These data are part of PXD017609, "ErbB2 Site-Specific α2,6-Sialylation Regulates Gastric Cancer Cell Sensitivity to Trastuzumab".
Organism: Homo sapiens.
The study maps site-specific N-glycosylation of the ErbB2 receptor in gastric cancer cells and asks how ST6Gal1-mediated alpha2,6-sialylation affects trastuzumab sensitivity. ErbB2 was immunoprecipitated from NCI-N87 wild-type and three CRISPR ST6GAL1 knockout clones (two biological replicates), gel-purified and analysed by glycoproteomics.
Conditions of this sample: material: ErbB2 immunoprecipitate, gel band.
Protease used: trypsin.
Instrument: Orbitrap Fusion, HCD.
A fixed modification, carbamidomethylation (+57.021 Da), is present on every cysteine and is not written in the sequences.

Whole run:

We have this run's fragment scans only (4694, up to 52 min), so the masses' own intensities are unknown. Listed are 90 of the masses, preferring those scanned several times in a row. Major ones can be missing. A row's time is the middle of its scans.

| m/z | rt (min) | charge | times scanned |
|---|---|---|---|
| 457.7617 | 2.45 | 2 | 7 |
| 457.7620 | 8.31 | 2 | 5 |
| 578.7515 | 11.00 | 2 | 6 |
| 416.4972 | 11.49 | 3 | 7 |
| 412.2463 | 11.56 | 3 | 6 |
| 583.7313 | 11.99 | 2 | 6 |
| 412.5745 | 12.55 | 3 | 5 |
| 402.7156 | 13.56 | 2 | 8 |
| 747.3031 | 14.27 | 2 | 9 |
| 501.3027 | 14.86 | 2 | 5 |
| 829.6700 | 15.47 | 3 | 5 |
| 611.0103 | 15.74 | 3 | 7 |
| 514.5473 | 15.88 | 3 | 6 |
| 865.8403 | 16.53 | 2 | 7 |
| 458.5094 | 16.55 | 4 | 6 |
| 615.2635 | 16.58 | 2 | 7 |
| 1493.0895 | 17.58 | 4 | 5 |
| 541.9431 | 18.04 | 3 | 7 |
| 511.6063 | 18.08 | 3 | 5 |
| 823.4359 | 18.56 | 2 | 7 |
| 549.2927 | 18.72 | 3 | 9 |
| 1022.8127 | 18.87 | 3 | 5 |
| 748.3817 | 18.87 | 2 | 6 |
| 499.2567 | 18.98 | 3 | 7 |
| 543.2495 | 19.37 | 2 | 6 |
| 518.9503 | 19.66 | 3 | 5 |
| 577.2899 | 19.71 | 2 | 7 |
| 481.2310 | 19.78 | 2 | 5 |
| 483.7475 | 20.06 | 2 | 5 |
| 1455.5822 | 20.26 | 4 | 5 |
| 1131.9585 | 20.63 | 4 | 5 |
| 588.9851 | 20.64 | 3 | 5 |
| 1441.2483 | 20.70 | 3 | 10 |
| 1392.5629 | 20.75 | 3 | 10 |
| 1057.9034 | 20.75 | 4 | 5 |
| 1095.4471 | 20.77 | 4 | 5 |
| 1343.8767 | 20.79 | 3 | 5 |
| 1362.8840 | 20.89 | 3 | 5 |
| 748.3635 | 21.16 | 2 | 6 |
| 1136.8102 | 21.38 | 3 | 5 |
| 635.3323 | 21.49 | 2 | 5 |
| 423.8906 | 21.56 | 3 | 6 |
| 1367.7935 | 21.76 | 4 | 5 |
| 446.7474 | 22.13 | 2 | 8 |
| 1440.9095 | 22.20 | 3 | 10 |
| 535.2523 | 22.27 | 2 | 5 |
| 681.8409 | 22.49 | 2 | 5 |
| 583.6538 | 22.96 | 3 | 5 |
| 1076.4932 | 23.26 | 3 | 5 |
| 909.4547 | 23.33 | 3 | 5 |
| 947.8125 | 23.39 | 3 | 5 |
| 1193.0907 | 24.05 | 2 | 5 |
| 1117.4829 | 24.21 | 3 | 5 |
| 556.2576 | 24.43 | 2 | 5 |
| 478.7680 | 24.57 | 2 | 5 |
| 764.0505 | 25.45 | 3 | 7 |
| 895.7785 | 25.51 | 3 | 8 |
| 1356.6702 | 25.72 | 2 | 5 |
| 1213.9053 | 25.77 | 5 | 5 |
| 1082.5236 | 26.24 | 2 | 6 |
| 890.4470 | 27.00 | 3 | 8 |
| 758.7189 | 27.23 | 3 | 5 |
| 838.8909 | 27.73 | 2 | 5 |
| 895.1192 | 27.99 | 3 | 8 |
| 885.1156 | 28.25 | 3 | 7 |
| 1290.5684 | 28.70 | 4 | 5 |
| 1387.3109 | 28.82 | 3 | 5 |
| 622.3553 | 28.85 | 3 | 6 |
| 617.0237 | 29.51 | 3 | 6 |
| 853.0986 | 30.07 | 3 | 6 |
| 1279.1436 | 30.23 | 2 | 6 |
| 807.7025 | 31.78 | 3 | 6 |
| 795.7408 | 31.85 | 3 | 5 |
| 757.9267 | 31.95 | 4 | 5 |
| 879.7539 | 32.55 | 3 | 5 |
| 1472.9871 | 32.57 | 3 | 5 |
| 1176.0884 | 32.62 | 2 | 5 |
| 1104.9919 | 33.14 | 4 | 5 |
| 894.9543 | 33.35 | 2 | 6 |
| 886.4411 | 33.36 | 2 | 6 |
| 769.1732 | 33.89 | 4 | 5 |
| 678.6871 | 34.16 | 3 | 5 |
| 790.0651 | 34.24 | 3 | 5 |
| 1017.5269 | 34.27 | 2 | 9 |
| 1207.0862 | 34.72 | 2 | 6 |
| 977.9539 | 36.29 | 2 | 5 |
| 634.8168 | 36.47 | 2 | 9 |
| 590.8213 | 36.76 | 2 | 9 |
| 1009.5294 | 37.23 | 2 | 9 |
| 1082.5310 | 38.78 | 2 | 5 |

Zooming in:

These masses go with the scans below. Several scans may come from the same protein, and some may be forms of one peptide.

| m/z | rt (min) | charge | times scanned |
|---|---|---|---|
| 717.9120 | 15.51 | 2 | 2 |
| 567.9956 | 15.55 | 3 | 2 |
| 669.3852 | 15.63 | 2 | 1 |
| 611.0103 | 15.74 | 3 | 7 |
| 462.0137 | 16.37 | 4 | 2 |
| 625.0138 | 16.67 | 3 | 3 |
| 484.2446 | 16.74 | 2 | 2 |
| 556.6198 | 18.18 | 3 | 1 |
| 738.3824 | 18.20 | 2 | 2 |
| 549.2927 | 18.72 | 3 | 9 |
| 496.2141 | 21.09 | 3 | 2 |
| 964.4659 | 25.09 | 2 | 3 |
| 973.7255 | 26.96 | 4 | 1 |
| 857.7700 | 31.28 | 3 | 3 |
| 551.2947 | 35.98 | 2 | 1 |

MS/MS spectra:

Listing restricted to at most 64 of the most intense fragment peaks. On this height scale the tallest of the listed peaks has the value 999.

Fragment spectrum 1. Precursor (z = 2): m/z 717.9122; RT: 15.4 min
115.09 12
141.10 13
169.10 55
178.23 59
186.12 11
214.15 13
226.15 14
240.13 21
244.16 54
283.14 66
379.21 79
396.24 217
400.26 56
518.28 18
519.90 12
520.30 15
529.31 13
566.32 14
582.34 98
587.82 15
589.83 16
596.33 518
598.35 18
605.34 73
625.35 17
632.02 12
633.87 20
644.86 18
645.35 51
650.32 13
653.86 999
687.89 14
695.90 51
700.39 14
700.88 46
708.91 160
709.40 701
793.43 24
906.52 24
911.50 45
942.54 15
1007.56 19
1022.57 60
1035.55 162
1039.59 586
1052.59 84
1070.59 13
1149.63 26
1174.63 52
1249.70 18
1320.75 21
Best candidate: PAARPAGATLERPK
Conf.: 0.99
Annotation: a2 at 141.10, b2 at 169.10, y2-H2O at 226.15, b3 at 240.13, y2 at 244.16, b4-NH3 at 379.21, b4 at 396.24, y3 at 400.26, b11²⁺ at 518.28, y10²⁺ at 520.30, y4 at 529.31, b12-NH3²⁺ at 587.82, y11-NH3²⁺ at 589.83, b12²⁺ at 596.33, y11²⁺ at 598.35, y12-NH3²⁺ at 625.35, y12²⁺ at 633.87, b13²⁺ at 644.86, precursor-H2O²⁺ at 708.91, precursor-NH3²⁺ at 709.40, b9 at 793.43, b10 at 906.52, y9 at 942.54, a11 at 1007.56, y10-NH3 at 1022.57, b11 at 1035.55, y10 at 1039.59, b12-NH3 at 1174.63, y12-NH3 at 1249.70

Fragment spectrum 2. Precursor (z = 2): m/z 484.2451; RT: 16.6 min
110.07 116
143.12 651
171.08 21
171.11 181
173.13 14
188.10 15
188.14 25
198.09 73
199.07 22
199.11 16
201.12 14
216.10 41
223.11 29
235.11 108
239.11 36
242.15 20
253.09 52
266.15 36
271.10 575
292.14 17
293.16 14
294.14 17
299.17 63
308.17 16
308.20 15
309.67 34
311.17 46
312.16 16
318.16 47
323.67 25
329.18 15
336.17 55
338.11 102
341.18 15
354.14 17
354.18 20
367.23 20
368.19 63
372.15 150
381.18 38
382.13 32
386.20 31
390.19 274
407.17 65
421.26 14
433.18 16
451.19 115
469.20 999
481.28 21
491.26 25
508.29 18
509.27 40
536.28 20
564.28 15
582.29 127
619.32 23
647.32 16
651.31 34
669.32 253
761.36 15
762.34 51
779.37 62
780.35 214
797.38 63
Best candidate: GLQSLPTHD
Conf.: 0.99
Annotation: Imm-H at 110.07, a2 at 143.12, b2 at 171.11, SL-CO internal at 173.13, QS-CO internal at 188.10, QS-H2O internal at 198.09, PT internal at 199.11, SL internal at 201.12, QS internal at 216.10, y4²⁺ at 235.11, TH internal at 239.11, LQ internal at 242.15, y2-H2O at 253.09, y2 at 271.10, b3 at 299.17, LQS-H2O internal at 311.17, PTH-H2O internal at 318.16, LQS internal at 329.18, PTH internal at 336.17, y3-H2O at 354.14, b4-H2O at 368.19, y3 at 372.15, b4 at 386.20, y7-H2O²⁺ at 390.19, y4-H2O at 451.19, y4 at 469.20, b5-H2O at 481.28, y5-H2O at 564.28, y5 at 582.29, y6-H2O at 651.31, y6 at 669.32, y7-H2O at 779.37, y7-NH3 at 780.35, y7 at 797.38

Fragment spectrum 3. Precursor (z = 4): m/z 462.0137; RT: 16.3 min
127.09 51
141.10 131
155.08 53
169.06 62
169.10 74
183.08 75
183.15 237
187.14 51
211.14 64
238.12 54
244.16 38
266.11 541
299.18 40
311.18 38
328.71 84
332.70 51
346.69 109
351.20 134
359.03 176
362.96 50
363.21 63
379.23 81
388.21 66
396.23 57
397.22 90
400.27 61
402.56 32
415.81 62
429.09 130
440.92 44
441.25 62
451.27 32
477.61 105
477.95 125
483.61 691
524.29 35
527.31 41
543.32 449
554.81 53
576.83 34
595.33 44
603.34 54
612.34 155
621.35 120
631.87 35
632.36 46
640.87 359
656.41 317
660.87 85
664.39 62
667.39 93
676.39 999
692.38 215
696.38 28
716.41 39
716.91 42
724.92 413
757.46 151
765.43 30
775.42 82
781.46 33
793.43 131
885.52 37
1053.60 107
Best candidate: EGPLPAARPAGATLE[+14.0157]RPK
Conf.: 0.90
Annotation: GP-CO internal at 127.09, PA-CO internal at 141.10, GP internal at 155.08, b2-H2O at 169.06, PA internal at 169.10, PL-CO internal at 183.15, PL internal at 211.14, y2 at 244.16, b3-H2O at 266.11, AAR internal at 299.18, y5²⁺ at 328.71, y6²⁺ at 379.23, PAAR internal at 396.23, E[+14.0157]RP internal at 397.22, y3 at 400.27, y13³⁺ at 451.27, y14³⁺ at 483.61, y10²⁺ at 527.31, y4 at 543.32, y12-H2O²⁺ at 631.87, y12-NH3²⁺ at 632.36, y12²⁺ at 640.87, y5 at 656.41, y13-H2O²⁺ at 667.39, y13²⁺ at 676.39, y14-NH3²⁺ at 716.41, y14-NH3²⁺ M+1 at 716.91, y14²⁺ at 724.92, y6 at 757.46, y15²⁺ at 781.46, y8 at 885.52, y10 at 1053.60

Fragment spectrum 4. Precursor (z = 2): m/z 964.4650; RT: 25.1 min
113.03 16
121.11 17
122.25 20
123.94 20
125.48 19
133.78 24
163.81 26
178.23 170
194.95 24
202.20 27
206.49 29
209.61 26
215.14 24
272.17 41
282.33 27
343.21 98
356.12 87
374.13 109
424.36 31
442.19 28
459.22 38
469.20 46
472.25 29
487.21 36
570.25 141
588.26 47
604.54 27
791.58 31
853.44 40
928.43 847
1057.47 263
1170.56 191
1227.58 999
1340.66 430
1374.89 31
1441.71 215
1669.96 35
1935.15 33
Best candidate: SGGGDLTLGLEPSE[+14.0157]EEAPR
Conf.: 0.40
Close rivals: SGGGDLTLGLEPSEE[+14.0157]EAPR (prob. 0.40)
Localization is not certain.
Annotation (first sequence): LT internal at 215.14, y2 at 272.17, y3 at 343.21, b5-H2O at 356.12, b5 at 374.13, a6 at 459.22, b6-H2O at 469.20, y4 at 472.25, b6 at 487.21, b7-H2O at 570.25, b7 at 588.26, b10-H2O at 853.44, y8 at 928.43, y9 at 1057.47, y10 at 1170.56, y11 at 1227.58, y12 at 1340.66, y13 at 1441.71

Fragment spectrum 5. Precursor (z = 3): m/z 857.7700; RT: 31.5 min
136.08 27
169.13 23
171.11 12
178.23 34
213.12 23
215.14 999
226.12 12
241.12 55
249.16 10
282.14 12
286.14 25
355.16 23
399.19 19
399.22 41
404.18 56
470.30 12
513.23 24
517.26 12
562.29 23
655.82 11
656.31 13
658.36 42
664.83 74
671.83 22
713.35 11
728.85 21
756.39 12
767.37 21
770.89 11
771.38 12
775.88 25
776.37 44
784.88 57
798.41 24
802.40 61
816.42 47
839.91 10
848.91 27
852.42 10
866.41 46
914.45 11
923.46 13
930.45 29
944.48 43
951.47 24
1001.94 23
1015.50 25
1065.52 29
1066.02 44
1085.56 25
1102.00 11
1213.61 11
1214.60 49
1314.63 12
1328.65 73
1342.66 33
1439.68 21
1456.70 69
Best candidate: GAPPSTFKGTPTAENPE[+14.0157]YLGLDVPV
Conf.: 0.40
Annotation: Imm-Y at 136.08, LG internal at 171.11, PE[+14.0157]-CO internal at 213.12, y2 at 215.14, b3 at 226.12, PE[+14.0157] internal at 241.12, PPS internal at 282.14, PST internal at 286.14, NPE[+14.0157] internal at 355.16, PTAE internal at 399.19, LGLD internal at 399.22, PE[+14.0157]Y internal at 404.18, PTAEN internal at 513.23, PE[+14.0157]YL internal at 517.26, b14²⁺ at 671.83, b15²⁺ at 728.85, b17-H2O²⁺ at 839.91, b17²⁺ at 848.91, b18²⁺ at 930.45, b10 at 944.48, b20²⁺ at 1015.50, b13 at 1213.61, b14 at 1342.66, b15-NH3 at 1439.68, b15 at 1456.70

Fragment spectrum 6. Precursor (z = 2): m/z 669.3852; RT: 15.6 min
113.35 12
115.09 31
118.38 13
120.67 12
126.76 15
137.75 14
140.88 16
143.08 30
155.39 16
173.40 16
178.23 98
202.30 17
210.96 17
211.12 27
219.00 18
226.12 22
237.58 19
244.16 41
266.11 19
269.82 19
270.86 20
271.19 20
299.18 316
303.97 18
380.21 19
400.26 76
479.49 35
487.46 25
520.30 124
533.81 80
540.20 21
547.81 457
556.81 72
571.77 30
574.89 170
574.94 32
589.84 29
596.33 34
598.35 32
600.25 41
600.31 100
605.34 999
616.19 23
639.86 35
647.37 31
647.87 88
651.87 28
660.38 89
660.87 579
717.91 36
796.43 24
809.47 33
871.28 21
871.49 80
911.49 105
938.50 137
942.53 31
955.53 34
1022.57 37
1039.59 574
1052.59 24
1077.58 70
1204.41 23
Relative to scan 1, the neutral mass is about 97.05 Da lighter. The peaks in common include that scan's y2, y3, y9, y10, y10²⁺ and y11²⁺. Shifted by that mass, divided by the ion's charge: scan 1's b3 to 143.08 (b2 here), b4 to 299.18 (b3 here), b10 to 809.47 (b9 here), b11 to 938.50 (b10 here), b12²⁺ to 547.81 (b11²⁺ here).
Best candidate: AARPAGATLERPK
Conf.: 0.99
Annotation: a2 at 115.09, b2 at 143.08, PAG internal at 226.12, y2 at 244.16, a3 at 271.19, b3 at 299.18, y3 at 400.26, y10²⁺ at 520.30, b11²⁺ at 547.81, y11-NH3²⁺ at 589.84, b12²⁺ at 596.33, y11²⁺ at 598.35, precursor-H2O²⁺ at 660.38, precursor-NH3²⁺ at 660.87, b9 at 809.47, y8 at 871.49, b10 at 938.50, y9 at 942.53, y10-NH3 at 1022.57, y10 at 1039.59, b11-NH3 at 1077.58

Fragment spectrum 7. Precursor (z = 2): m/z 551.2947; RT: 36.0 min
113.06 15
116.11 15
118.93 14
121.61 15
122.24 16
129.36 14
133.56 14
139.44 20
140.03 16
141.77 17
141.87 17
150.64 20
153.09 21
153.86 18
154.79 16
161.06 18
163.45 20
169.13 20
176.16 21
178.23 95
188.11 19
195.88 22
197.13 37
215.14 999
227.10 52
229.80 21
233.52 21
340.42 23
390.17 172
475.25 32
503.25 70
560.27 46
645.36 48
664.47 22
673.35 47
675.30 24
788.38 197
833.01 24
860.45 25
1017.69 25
Best candidate: PEYLGLDVPV
Conf.: 0.99
Annotation: y2-H2O at 197.13, y2 at 215.14, b2 at 227.10, b3 at 390.17, a4 at 475.25, b4 at 503.25, b5 at 560.27, a6 at 645.36, b6 at 673.35, b7 at 788.38

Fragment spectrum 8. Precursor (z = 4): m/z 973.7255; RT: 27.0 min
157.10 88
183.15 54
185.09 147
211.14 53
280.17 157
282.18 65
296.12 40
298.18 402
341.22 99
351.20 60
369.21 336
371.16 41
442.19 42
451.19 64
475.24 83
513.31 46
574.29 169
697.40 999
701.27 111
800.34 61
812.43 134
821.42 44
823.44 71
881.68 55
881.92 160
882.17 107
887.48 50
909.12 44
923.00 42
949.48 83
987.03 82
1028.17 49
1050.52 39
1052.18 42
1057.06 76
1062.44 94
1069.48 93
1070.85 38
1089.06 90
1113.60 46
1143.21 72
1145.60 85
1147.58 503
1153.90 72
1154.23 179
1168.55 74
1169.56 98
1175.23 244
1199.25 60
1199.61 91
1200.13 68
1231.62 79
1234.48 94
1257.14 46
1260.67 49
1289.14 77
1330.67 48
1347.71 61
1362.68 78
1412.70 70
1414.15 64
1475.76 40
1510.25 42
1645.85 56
Best candidate: SPLAPSEGAGSDVFDGDLGM[+15.9949]GAAKGLQSLPTHDPSPLQR
Conf.: 0.99
Annotation: a2 at 157.10, PL-CO internal at 183.15, b2 at 185.09, PL internal at 211.14, b3-H2O at 280.17, PLA internal at 282.18, b3 at 298.18, a4 at 341.22, b4-H2O at 351.20, b4 at 369.21, PSEG internal at 371.16, PSEGA internal at 442.19, PTHD internal at 451.19, y8²⁺ at 475.24, y4 at 513.31, y10²⁺ at 574.29, y6 at 697.40, y7 at 812.43, y24³⁺ at 821.42, y15²⁺ at 823.44, y16²⁺ at 887.48, y17²⁺ at 923.00, y8 at 949.48, y19²⁺ at 987.03, y30³⁺ at 1028.17, y9 at 1050.52, y21-CH4SO²⁺ at 1057.06, b12 at 1069.48, y32³⁺ at 1070.85, y21²⁺ at 1089.06, y22-CH4SO²⁺ at 1113.60, y22²⁺ at 1145.60, y10 at 1147.58, b13 at 1168.55, b13 M+1 at 1169.56, y35³⁺ at 1175.23, y24²⁺ at 1231.62, y25-CH4SO²⁺ at 1257.14, y11 at 1260.67, y25²⁺ at 1289.14, y12-NH3 at 1330.67, y12 at 1347.71, y26²⁺ at 1362.68, y13 at 1475.76, y15 at 1645.85

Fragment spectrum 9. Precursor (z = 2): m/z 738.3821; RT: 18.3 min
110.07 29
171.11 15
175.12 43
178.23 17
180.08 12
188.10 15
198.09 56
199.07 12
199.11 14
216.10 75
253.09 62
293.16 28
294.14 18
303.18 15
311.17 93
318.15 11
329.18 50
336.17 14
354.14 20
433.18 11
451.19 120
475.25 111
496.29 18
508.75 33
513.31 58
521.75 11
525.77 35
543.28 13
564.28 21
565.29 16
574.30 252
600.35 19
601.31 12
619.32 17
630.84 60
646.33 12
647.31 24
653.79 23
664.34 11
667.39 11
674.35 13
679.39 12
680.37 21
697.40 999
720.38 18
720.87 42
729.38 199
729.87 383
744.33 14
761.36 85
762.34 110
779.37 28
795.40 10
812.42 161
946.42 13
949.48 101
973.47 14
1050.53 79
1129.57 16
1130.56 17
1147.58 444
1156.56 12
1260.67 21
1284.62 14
Against scan 8, the neutral mass is about 2416.12 Da lighter. Shared peaks include that scan's y6, y7, y8, y8²⁺, y9, y10, y10²⁺ and y11.
Best candidate: QSLPTHDPSPLQR
Conf.: 0.99
Annotation: Imm-H at 110.07, PT-CO internal at 171.11, y1 at 175.12, a2 at 188.10, b2-H2O at 198.09, b2-NH3 at 199.07, PT internal at 199.11, b2 at 216.10, HD internal at 253.09, y2 at 303.18, b3-H2O at 311.17, PTH-H2O internal at 318.15, b3 at 329.18, PTH internal at 336.17, THD internal at 354.14, PTHD internal at 451.19, y8²⁺ at 475.25, y4-NH3 at 496.29, y4 at 513.31, b10-H2O²⁺ at 521.75, y9²⁺ at 525.77, y10-H2O²⁺ at 565.29, y10²⁺ at 574.30, y5 at 600.35, y11²⁺ at 630.84, b6-H2O at 646.33, b6-NH3 at 647.31, b6 at 664.34, y12²⁺ at 674.35, y6-H2O at 679.39, y6-NH3 at 680.37, y6 at 697.40, precursor-H2O²⁺ at 729.38, precursor-NH3²⁺ at 729.87, b7-H2O at 761.36, b7-NH3 at 762.34, b7 at 779.37, y7-NH3 at 795.40, y7 at 812.42, b9-NH3 at 946.42, y8 at 949.48, y9 at 1050.53, y10-H2O at 1129.57, y10-NH3 at 1130.56, y10 at 1147.58, b11-NH3 at 1156.56, y11 at 1260.67, b12-NH3 at 1284.62

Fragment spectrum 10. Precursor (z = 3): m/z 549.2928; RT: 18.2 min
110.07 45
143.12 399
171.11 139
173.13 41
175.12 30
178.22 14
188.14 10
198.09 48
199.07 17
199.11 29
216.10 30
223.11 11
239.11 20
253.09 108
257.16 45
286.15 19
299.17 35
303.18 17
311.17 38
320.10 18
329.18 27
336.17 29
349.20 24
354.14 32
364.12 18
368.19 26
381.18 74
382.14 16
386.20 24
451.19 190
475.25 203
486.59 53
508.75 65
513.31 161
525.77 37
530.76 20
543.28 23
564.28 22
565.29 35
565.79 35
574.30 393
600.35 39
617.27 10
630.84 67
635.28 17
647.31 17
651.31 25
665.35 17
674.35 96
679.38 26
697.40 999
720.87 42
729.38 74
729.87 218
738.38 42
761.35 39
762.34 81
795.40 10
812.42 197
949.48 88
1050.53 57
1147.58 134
Against scan 9, this peptide measures about 170.11 Da heavier. The peaks in common include scan 9's y5, y7, y9, y9²⁺, y10, y10²⁺, y11²⁺ and y12²⁺. Shifted by that mass: that scan's b2 to 386.20 (b4 here), b7 to 949.48 (b9 here).
Best candidate: GLQSLPTHDPSPLQR
Conf.: 0.99
Annotation: Imm-H at 110.07, a2 at 143.12, b2 at 171.11, y1 at 175.12, QS-H2O internal at 198.09, PT internal at 199.11, QS internal at 216.10, TH internal at 239.11, HD internal at 253.09, y4²⁺ at 257.16, y2-NH3 at 286.15, b3 at 299.17, y2 at 303.18, LQS-H2O internal at 311.17, LQS internal at 329.18, PTH internal at 336.17, y6²⁺ at 349.20, THD internal at 354.14, b4-H2O at 368.19, b4 at 386.20, PTHD internal at 451.19, y4 at 513.31, y9²⁺ at 525.77, y10-H2O²⁺ at 565.29, y10-H2O²⁺ M+1 at 565.79, y10²⁺ at 574.30, y5 at 600.35, y11²⁺ at 630.84, PTHDPS internal at 635.28, y12-H2O²⁺ at 665.35, y12²⁺ at 674.35, y13-H2O²⁺ at 729.38, y13-NH3²⁺ at 729.87, y13²⁺ at 738.38, y7-NH3 at 795.40, y7 at 812.42, b9 at 949.48, y9 at 1050.53, y10 at 1147.58

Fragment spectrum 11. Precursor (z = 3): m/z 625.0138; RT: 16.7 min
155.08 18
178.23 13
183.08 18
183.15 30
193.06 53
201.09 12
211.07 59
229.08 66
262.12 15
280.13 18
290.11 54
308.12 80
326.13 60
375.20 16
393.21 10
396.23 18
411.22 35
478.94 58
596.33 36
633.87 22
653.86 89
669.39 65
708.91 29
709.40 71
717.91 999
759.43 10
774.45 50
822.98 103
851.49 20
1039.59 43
Best candidate: [+42.0106]-EGPLPAARPAGATLERPK
Conf.: 0.35
Annotation: GP internal at 155.08, a2 at 201.09, b2-H2O at 211.07, b2 at 229.08, b3-H2O at 308.12, b3 at 326.13, PAAR internal at 396.23, y12²⁺ at 633.87, y13²⁺ at 669.39, y14-H2O²⁺ at 708.91, y14-NH3²⁺ at 709.40, y14²⁺ at 717.91, y15²⁺ at 774.45, y16²⁺ at 822.98, y17²⁺ at 851.49, y10 at 1039.59

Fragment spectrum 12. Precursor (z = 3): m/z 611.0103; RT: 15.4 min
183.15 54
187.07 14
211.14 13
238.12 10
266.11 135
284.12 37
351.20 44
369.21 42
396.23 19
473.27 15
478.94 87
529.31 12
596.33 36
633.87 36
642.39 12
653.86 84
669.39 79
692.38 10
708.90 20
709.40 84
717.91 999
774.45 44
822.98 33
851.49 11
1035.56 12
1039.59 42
Against scan 3, the neutral mass is about 14.02 Da lighter. Shifted by that mass, divided by the ion's charge: scan 3's y4 to 529.31, y5 to 642.39, y10 to 1039.59, y12²⁺ to 633.87, y13²⁺ to 669.39.
Best candidate: EGPLPAARPAGATLERPK
Conf.: 0.99
Annotation: PL-CO internal at 183.15, b2 at 187.07, PL internal at 211.14, b3-H2O at 266.11, b3 at 284.12, PAAR internal at 396.23, y4 at 529.31, y12²⁺ at 633.87, y5 at 642.39, y13²⁺ at 669.39, y14-H2O²⁺ at 708.90, y14-NH3²⁺ at 709.40, y14²⁺ at 717.91, y15²⁺ at 774.45, y16²⁺ at 822.98, y17²⁺ at 851.49, y10 at 1039.59

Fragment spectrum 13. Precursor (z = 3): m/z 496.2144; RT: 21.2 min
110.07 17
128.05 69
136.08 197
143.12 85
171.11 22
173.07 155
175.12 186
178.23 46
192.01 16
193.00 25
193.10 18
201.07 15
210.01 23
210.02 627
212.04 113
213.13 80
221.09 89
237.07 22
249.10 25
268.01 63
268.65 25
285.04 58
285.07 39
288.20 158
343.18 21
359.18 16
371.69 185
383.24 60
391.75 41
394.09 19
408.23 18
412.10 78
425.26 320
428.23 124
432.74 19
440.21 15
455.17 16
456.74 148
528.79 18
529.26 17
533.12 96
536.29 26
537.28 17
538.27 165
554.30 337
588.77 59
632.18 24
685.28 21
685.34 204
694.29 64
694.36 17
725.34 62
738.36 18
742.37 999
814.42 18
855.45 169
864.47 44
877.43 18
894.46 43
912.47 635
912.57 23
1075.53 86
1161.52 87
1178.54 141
Best candidate: none found

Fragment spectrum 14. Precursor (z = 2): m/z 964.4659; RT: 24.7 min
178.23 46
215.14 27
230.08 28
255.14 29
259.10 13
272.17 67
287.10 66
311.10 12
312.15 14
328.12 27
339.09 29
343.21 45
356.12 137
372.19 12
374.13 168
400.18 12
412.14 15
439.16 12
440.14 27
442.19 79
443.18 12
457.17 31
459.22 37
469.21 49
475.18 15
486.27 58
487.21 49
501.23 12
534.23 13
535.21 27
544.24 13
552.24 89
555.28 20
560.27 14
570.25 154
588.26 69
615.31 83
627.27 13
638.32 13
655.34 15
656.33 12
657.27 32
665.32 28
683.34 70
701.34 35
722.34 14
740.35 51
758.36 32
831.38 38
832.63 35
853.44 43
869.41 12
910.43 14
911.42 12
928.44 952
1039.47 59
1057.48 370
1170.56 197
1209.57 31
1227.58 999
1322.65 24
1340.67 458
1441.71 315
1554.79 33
Best candidate: SGGGDLTLGLEPSEEE[+14.0157]APR
Conf.: 0.85
Annotation: LT internal at 215.14, GGD internal at 230.08, y2-NH3 at 255.14, b4 at 259.10, y2 at 272.17, GGGD internal at 287.10, E[+14.0157]AP internal at 312.15, y3 at 343.21, b5-H2O at 356.12, b5 at 374.13, EPSE internal at 443.18, a6 at 459.22, b6-H2O at 469.21, y4 at 486.27, b6 at 487.21, a7 at 560.27, b7-H2O at 570.25, b7 at 588.26, y5 at 615.31, PSEEE[+14.0157]A internal at 657.27, b8-H2O at 683.34, b8 at 701.34, b9-H2O at 740.35, b9 at 758.36, y7 at 831.38, b10-H2O at 853.44, y8-H2O at 910.43, y8 at 928.44, y9-H2O at 1039.47, y9 at 1057.48, y10 at 1170.56, y11-H2O at 1209.57, y11 at 1227.58, y12-H2O at 1322.65, y12 at 1340.67, y13 at 1441.71, y14 at 1554.79

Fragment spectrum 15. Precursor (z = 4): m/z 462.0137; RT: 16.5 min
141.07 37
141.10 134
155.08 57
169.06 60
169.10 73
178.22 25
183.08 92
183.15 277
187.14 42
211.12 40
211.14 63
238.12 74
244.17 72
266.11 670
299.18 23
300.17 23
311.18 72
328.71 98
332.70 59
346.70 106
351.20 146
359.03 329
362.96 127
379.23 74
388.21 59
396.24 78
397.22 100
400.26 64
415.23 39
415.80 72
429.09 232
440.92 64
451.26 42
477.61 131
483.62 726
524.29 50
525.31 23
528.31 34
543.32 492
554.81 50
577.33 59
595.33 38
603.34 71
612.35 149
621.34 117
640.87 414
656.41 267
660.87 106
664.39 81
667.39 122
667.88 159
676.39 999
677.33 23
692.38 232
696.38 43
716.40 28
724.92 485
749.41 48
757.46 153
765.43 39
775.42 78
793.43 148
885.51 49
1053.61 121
Same precursor as scan 3 and at about the same time. The peaks in common include scan 3's y6²⁺, y8, y10, y12²⁺, y13²⁺, y13³⁺, y14²⁺ and y14³⁺.
Best candidate: EGPLPAARPAGATLE[+14.0157]RPK
Conf.: 0.90
Annotation: PA-CO internal at 141.10, GP internal at 155.08, b2-H2O at 169.06, PA internal at 169.10, PL-CO internal at 183.15, PL internal at 211.14, y2 at 244.17, b3-H2O at 266.11, AAR internal at 299.18, E[+14.0157]R internal at 300.17, y5²⁺ at 328.71, y6²⁺ at 379.23, PAAR internal at 396.24, E[+14.0157]RP internal at 397.22, y3 at 400.26, y13³⁺ at 451.26, y14³⁺ at 483.62, y4-H2O at 525.31, y4 at 543.32, y12²⁺ at 640.87, y5 at 656.41, y13-H2O²⁺ at 667.39, y13-NH3²⁺ at 667.88, y13²⁺ at 676.39, y14-NH3²⁺ at 716.40, y14²⁺ at 724.92, y6 at 757.46, y8 at 885.51, y10 at 1053.61

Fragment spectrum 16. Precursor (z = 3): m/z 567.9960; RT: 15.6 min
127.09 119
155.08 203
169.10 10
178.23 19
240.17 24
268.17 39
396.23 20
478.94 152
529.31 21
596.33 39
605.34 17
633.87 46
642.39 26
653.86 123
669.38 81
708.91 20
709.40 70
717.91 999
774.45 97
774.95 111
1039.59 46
Against scan 12, the neutral mass is about 129.04 Da lighter. Recurring here: that scan's y4, y5, y10, y12²⁺, y13²⁺, y14²⁺ and y15²⁺. Moved by the same mass: scan 12's b3 to 155.08 (b2 here).
Best candidate: GPLPAARPAGATLERPK
Conf.: 0.90
Annotation: a2 at 127.09, b2 at 155.08, PA internal at 169.10, a3 at 240.17, b3 at 268.17, PAAR internal at 396.23, y14³⁺ at 478.94, y4 at 529.31, y12²⁺ at 633.87, y5 at 642.39, y13²⁺ at 669.38, y14-H2O²⁺ at 708.91, y14-NH3²⁺ at 709.40, y14²⁺ at 717.91, y15²⁺ at 774.45, y15²⁺ M+1 at 774.95, y10 at 1039.59

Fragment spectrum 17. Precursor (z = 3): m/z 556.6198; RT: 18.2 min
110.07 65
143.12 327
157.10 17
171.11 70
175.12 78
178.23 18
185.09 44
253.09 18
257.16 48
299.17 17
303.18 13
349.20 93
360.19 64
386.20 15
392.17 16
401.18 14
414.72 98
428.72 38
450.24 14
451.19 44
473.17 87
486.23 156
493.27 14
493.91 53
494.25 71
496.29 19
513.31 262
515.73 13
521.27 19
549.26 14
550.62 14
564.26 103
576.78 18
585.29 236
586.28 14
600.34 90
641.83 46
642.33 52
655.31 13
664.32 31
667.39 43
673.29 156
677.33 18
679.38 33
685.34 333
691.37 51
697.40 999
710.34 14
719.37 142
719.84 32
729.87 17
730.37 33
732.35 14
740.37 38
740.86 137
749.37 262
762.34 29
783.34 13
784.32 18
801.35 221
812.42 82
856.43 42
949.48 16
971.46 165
Best candidate: not identified

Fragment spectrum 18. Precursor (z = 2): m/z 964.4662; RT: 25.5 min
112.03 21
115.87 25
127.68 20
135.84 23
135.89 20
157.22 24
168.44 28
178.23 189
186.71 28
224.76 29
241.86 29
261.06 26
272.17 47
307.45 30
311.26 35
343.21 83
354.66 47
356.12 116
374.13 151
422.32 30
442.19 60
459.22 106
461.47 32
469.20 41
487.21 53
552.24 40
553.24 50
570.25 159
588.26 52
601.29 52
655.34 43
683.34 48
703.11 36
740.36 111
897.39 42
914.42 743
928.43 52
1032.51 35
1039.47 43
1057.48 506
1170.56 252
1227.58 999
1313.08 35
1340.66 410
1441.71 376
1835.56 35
Same precursor as scan 14. A modification may sit on another residue here, which would move the fragments between the two sites. Shared peaks include that scan's b7, y2, y3, y9, y10, y11, y12 and y13.
Best candidate: SGGGDLTLGLE[+14.0157]PSEEEAPR
Conf.: 0.90
Annotation: y2 at 272.17, y3 at 343.21, b5-H2O at 356.12, b5 at 374.13, a6 at 459.22, b6-H2O at 469.20, b6 at 487.21, b7-H2O at 570.25, b7 at 588.26, y5 at 601.29, b8-H2O at 683.34, b9-H2O at 740.36, y8-NH3 at 897.39, y8 at 914.42, y9-H2O at 1039.47, y9 at 1057.48, y10 at 1170.56, y11 at 1227.58, y12 at 1340.66, y13 at 1441.71

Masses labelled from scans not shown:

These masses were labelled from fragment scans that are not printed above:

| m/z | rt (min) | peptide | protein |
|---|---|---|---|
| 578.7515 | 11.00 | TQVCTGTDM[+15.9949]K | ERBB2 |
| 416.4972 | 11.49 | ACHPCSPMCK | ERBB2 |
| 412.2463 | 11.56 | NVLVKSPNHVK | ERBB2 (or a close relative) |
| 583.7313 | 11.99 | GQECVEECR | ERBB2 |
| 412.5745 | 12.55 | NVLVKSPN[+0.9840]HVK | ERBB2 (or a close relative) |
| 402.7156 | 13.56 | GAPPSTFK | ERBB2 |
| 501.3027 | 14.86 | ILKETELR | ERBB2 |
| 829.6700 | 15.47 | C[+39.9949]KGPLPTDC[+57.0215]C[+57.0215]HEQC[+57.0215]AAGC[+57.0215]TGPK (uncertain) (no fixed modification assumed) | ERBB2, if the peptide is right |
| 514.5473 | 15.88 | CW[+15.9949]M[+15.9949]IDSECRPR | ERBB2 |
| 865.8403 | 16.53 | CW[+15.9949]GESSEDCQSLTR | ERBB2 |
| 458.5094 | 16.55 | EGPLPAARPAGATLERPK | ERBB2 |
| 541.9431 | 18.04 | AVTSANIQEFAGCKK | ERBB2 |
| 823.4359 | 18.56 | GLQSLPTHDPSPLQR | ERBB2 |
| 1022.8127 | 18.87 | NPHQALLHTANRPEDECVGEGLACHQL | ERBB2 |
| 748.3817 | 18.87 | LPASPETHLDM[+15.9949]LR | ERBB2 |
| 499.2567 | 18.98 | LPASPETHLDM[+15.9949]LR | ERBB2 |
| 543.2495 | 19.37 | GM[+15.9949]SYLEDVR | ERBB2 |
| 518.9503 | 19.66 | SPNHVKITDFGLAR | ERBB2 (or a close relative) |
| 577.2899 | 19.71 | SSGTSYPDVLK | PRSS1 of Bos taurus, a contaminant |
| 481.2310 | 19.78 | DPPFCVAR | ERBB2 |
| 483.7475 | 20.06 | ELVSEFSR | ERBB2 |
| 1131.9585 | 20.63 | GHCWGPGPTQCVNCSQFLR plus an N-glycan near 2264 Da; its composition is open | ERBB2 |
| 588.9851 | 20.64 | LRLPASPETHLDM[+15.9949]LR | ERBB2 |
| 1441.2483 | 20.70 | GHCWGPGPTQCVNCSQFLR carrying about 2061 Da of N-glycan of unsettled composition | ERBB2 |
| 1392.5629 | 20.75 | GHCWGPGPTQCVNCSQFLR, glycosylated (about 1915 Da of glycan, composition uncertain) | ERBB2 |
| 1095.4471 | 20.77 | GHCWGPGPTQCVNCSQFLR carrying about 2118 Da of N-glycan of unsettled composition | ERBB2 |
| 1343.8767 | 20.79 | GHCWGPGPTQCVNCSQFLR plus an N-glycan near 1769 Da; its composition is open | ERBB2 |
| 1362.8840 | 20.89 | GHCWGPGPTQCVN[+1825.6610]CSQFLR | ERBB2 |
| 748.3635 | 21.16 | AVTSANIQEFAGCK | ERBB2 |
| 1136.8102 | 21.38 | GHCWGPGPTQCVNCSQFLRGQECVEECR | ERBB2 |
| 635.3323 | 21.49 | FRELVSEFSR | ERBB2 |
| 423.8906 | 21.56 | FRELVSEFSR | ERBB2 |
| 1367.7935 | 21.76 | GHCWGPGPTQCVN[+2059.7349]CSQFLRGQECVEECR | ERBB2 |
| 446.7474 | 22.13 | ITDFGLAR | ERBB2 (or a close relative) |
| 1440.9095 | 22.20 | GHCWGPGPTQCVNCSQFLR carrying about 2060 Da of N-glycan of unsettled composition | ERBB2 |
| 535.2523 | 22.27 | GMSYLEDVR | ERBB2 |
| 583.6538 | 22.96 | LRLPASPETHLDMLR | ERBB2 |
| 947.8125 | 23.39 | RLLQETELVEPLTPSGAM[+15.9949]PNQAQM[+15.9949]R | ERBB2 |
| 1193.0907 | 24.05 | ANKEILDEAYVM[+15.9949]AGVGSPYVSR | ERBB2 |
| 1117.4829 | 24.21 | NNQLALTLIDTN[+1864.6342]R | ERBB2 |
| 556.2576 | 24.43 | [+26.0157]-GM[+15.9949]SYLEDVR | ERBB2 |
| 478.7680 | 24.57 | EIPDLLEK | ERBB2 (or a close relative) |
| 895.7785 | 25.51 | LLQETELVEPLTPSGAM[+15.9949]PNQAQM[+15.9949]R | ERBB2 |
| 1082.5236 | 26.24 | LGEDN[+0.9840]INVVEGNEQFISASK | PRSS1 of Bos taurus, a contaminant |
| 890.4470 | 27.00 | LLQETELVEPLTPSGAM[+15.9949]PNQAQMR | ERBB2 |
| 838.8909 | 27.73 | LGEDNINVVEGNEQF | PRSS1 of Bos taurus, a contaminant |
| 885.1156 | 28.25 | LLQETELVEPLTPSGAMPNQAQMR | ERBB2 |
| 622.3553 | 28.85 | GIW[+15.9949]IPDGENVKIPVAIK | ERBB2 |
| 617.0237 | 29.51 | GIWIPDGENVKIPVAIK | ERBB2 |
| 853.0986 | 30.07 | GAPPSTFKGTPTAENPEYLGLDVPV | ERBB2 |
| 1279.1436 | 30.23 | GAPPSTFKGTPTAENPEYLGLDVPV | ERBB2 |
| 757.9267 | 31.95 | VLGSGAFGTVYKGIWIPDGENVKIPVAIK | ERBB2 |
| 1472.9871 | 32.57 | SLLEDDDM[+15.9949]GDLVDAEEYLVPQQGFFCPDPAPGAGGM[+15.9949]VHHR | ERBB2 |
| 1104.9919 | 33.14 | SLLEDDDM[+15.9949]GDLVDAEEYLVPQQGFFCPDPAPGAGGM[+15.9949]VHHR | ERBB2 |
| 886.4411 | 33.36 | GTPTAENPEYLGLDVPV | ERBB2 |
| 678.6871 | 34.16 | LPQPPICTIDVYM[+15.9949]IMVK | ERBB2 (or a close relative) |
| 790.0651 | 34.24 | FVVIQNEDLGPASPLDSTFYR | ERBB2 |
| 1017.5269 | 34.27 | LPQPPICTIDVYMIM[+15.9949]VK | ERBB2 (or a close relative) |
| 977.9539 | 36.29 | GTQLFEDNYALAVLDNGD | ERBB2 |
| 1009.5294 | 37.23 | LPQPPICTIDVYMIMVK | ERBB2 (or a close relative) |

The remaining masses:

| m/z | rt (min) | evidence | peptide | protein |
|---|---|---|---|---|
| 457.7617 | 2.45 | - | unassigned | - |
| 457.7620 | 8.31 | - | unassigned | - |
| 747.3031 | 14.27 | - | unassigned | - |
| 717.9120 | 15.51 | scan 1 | PAARPAGATLERPK | ERBB2 |
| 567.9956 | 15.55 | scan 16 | GPLPAARPAGATLERPK | ERBB2 |
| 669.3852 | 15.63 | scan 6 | AARPAGATLERPK | ERBB2 |
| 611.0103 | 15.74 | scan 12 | EGPLPAARPAGATLERPK | ERBB2 |
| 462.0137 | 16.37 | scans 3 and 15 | EGPLPAARPAGATLE[+14.0157]RPK | ERBB2 |
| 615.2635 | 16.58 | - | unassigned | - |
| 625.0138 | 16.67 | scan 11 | [+42.0106]-EGPLPAARPAGATLERPK (only a guess) | ERBB2, if the peptide is right |
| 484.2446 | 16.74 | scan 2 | GLQSLPTHD | ERBB2 |
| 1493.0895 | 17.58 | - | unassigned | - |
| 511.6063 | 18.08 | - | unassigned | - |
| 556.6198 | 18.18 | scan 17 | unassigned | - |
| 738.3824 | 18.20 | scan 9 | QSLPTHDPSPLQR | ERBB2 |
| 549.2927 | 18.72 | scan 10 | GLQSLPTHDPSPLQR | ERBB2 |
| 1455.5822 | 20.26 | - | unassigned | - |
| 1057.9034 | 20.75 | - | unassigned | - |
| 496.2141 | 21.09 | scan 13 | unassigned | - |
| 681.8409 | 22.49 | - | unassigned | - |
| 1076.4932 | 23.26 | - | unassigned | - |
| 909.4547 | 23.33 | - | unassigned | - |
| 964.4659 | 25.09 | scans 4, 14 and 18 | SGGGDLTLGLE[+14.0157]PSEEEAPR | ERBB2 |
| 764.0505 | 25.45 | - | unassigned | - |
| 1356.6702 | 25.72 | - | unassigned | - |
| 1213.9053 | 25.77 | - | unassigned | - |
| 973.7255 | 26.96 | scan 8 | SPLAPSEGAGSDVFDGDLGM[+15.9949]GAAKGLQSLPTHDPSPLQR | ERBB2 |
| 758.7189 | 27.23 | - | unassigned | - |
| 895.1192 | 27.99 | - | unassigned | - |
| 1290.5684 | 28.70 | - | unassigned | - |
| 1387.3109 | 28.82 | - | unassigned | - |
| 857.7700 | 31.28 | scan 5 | GAPPSTFKGTPTAENPE[+14.0157]YLGLDVPV (only a guess) | ERBB2, if the peptide is right |
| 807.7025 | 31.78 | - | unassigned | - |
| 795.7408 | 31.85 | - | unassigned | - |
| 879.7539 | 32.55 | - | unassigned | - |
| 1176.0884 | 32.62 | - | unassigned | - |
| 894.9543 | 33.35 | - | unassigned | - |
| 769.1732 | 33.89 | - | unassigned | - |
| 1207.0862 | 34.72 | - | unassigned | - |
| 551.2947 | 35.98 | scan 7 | PEYLGLDVPV | ERBB2 |
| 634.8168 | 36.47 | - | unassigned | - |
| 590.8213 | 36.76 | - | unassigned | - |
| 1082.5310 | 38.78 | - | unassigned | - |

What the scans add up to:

- Scans 1, 2, 3, 4, 6, 7, 8, 9, 10, 12, 14, 15, 16 and 18: 10 peptides of Receptor tyrosine-protein kinase erbB-2 (ERBB2, P04626). These scans cover residues 1054-1111, 1154-1171 and 1246-1255 of its 1255 residues. Scans 5 and 11 may belong here too.